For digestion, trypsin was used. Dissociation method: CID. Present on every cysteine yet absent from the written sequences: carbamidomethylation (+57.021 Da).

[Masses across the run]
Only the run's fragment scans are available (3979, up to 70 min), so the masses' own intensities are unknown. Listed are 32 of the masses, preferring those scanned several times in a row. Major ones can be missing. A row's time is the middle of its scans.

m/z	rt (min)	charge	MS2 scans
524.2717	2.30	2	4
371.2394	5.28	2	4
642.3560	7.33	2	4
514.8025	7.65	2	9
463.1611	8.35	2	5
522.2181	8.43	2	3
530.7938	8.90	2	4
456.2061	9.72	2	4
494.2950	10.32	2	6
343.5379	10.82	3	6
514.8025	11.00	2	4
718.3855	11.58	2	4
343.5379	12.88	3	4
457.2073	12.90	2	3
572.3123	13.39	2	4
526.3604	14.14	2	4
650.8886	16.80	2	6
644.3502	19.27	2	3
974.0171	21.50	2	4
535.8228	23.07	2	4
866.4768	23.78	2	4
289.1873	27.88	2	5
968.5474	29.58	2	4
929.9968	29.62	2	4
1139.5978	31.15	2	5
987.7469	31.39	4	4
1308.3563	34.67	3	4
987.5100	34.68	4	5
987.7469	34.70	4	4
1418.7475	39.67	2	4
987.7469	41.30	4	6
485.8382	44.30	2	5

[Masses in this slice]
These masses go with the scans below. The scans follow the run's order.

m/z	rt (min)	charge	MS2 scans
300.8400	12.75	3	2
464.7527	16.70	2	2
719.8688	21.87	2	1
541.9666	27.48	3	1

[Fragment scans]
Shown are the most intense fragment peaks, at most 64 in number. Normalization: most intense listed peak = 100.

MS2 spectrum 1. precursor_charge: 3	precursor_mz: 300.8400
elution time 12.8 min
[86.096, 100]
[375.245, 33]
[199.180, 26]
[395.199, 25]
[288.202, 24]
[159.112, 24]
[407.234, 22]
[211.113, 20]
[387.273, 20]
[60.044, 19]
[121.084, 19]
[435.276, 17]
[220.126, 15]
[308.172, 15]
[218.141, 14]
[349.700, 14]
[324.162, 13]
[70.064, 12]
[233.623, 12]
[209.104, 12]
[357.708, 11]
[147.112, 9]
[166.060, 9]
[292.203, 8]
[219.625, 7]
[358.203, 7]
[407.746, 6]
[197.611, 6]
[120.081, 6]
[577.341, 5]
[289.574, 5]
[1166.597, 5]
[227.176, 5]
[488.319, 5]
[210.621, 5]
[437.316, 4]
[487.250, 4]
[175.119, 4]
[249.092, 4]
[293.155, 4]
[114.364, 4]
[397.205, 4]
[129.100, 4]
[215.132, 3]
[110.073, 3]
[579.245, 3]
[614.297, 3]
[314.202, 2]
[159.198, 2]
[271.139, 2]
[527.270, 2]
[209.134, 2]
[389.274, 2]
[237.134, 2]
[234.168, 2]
Leading candidate: SVHAAFIR
Probability: 99%
Labelled peaks:
* 60.044 = a1
* 86.096 = Imm-L/I
* 110.073 = Imm-H
* 120.081 = Imm-F
* 159.112 = a2
* 175.119 = y1
* 209.104 = int(HA)
* 218.141 = y3++
* 233.623 = b5++
* 237.134 = int(VH)
* 288.202 = y2
* 308.172 = int(VHA)
* 324.162 = b3
* 357.708 = y6++
* 395.199 = b4
* 407.234 = y7++
* 435.276 = y3
* 577.341 = y5

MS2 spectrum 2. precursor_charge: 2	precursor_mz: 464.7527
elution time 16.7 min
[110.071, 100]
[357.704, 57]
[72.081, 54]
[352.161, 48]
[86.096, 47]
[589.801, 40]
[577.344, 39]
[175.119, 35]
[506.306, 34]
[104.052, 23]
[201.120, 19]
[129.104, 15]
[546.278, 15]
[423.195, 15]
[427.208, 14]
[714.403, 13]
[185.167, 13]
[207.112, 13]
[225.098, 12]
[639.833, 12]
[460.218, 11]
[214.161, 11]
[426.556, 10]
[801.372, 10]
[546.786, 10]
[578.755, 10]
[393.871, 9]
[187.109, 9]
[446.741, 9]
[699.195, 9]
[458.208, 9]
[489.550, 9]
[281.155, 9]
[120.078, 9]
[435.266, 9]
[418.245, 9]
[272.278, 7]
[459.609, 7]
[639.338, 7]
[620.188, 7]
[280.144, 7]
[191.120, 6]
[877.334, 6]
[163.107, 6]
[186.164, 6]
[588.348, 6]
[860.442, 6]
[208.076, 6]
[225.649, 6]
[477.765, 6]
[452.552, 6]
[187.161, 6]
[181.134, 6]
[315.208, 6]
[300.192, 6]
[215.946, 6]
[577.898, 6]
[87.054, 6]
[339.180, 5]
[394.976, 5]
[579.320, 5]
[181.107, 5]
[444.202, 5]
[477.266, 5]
Relative to scan 1, the neutral mass is about 27.99 Da heavier. The peaks in common include that scan's y1, y3, y5 and y6++. Shifted by that mass: that scan's b3 to 352.161, b4 to 423.195.
Leading candidate: [+27.9949]-SVHAAFIR
Probability: 85%
Labelled peaks:
* 72.081 = Imm-V
* 86.096 = Imm-L/I
* 110.071 = Imm-H
* 120.078 = Imm-F
* 175.119 = y1
* 187.109 = a2
* 352.161 = b3
* 357.704 = y6++
* 418.245 = y3-NH3
* 423.195 = b4
* 427.208 = int(HAAF)
* 435.266 = y3
* 506.306 = y4
* 577.344 = y5
* 714.403 = y6

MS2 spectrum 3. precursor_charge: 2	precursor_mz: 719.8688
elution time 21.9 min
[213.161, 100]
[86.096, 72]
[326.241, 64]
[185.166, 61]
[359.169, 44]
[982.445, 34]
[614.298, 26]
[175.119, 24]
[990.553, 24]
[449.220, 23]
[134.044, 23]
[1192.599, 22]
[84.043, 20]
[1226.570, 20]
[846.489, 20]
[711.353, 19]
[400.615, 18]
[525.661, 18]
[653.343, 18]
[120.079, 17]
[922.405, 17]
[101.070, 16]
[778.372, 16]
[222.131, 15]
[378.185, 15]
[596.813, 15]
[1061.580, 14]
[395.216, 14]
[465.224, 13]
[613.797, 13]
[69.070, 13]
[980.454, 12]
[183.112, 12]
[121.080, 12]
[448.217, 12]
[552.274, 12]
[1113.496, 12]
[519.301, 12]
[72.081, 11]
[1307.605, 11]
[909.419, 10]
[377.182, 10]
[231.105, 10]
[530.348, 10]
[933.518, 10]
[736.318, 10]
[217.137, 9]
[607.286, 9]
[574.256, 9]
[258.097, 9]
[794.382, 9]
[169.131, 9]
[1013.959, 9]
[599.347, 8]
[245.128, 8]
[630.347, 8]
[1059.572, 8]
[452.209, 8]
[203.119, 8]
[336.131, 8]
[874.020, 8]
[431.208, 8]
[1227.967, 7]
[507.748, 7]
Leading candidate: IVLMPVHTDADID
Probability: 40%
Labelled peaks:
* 72.081 = Imm-V
* 86.096 = Imm-L/I
* 134.044 = y1
* 185.166 = a2
* 213.161 = b2
* 326.241 = b3
* 465.224 = int(MPVH)
* 596.813 = b11++
* 613.797 = y11++
* 653.343 = b12++
* 711.353 = precursor-NH3++
* 982.445 = y9
* 1059.572 = b10-H2O
* 1113.496 = y10
* 1192.599 = b11
* 1226.570 = y11
* 1307.605 = y12-H2O

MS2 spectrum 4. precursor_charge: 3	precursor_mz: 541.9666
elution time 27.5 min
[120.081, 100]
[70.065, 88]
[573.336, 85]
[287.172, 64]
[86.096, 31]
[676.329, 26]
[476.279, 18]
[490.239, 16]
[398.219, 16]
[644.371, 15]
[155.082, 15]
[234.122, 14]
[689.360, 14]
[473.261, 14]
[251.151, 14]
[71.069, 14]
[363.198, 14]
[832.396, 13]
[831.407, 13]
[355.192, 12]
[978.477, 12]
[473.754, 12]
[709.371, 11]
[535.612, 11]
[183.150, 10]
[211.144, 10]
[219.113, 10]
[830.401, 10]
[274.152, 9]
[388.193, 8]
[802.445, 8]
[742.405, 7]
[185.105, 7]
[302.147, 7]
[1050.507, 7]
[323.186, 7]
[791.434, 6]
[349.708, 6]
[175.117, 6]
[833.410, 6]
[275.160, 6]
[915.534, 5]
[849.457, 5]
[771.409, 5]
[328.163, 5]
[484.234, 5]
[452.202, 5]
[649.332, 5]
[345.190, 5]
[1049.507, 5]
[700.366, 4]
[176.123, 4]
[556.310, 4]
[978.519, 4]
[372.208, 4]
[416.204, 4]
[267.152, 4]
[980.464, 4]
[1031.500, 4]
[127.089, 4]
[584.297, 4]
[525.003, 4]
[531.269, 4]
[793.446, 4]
Leading candidate: not identified

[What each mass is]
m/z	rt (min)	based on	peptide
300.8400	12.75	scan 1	SVHAAFIR
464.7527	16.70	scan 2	[+27.9949]-SVHAAFIR
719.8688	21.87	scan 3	IVLMPVHTDADID (only a guess)
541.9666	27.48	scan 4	unknown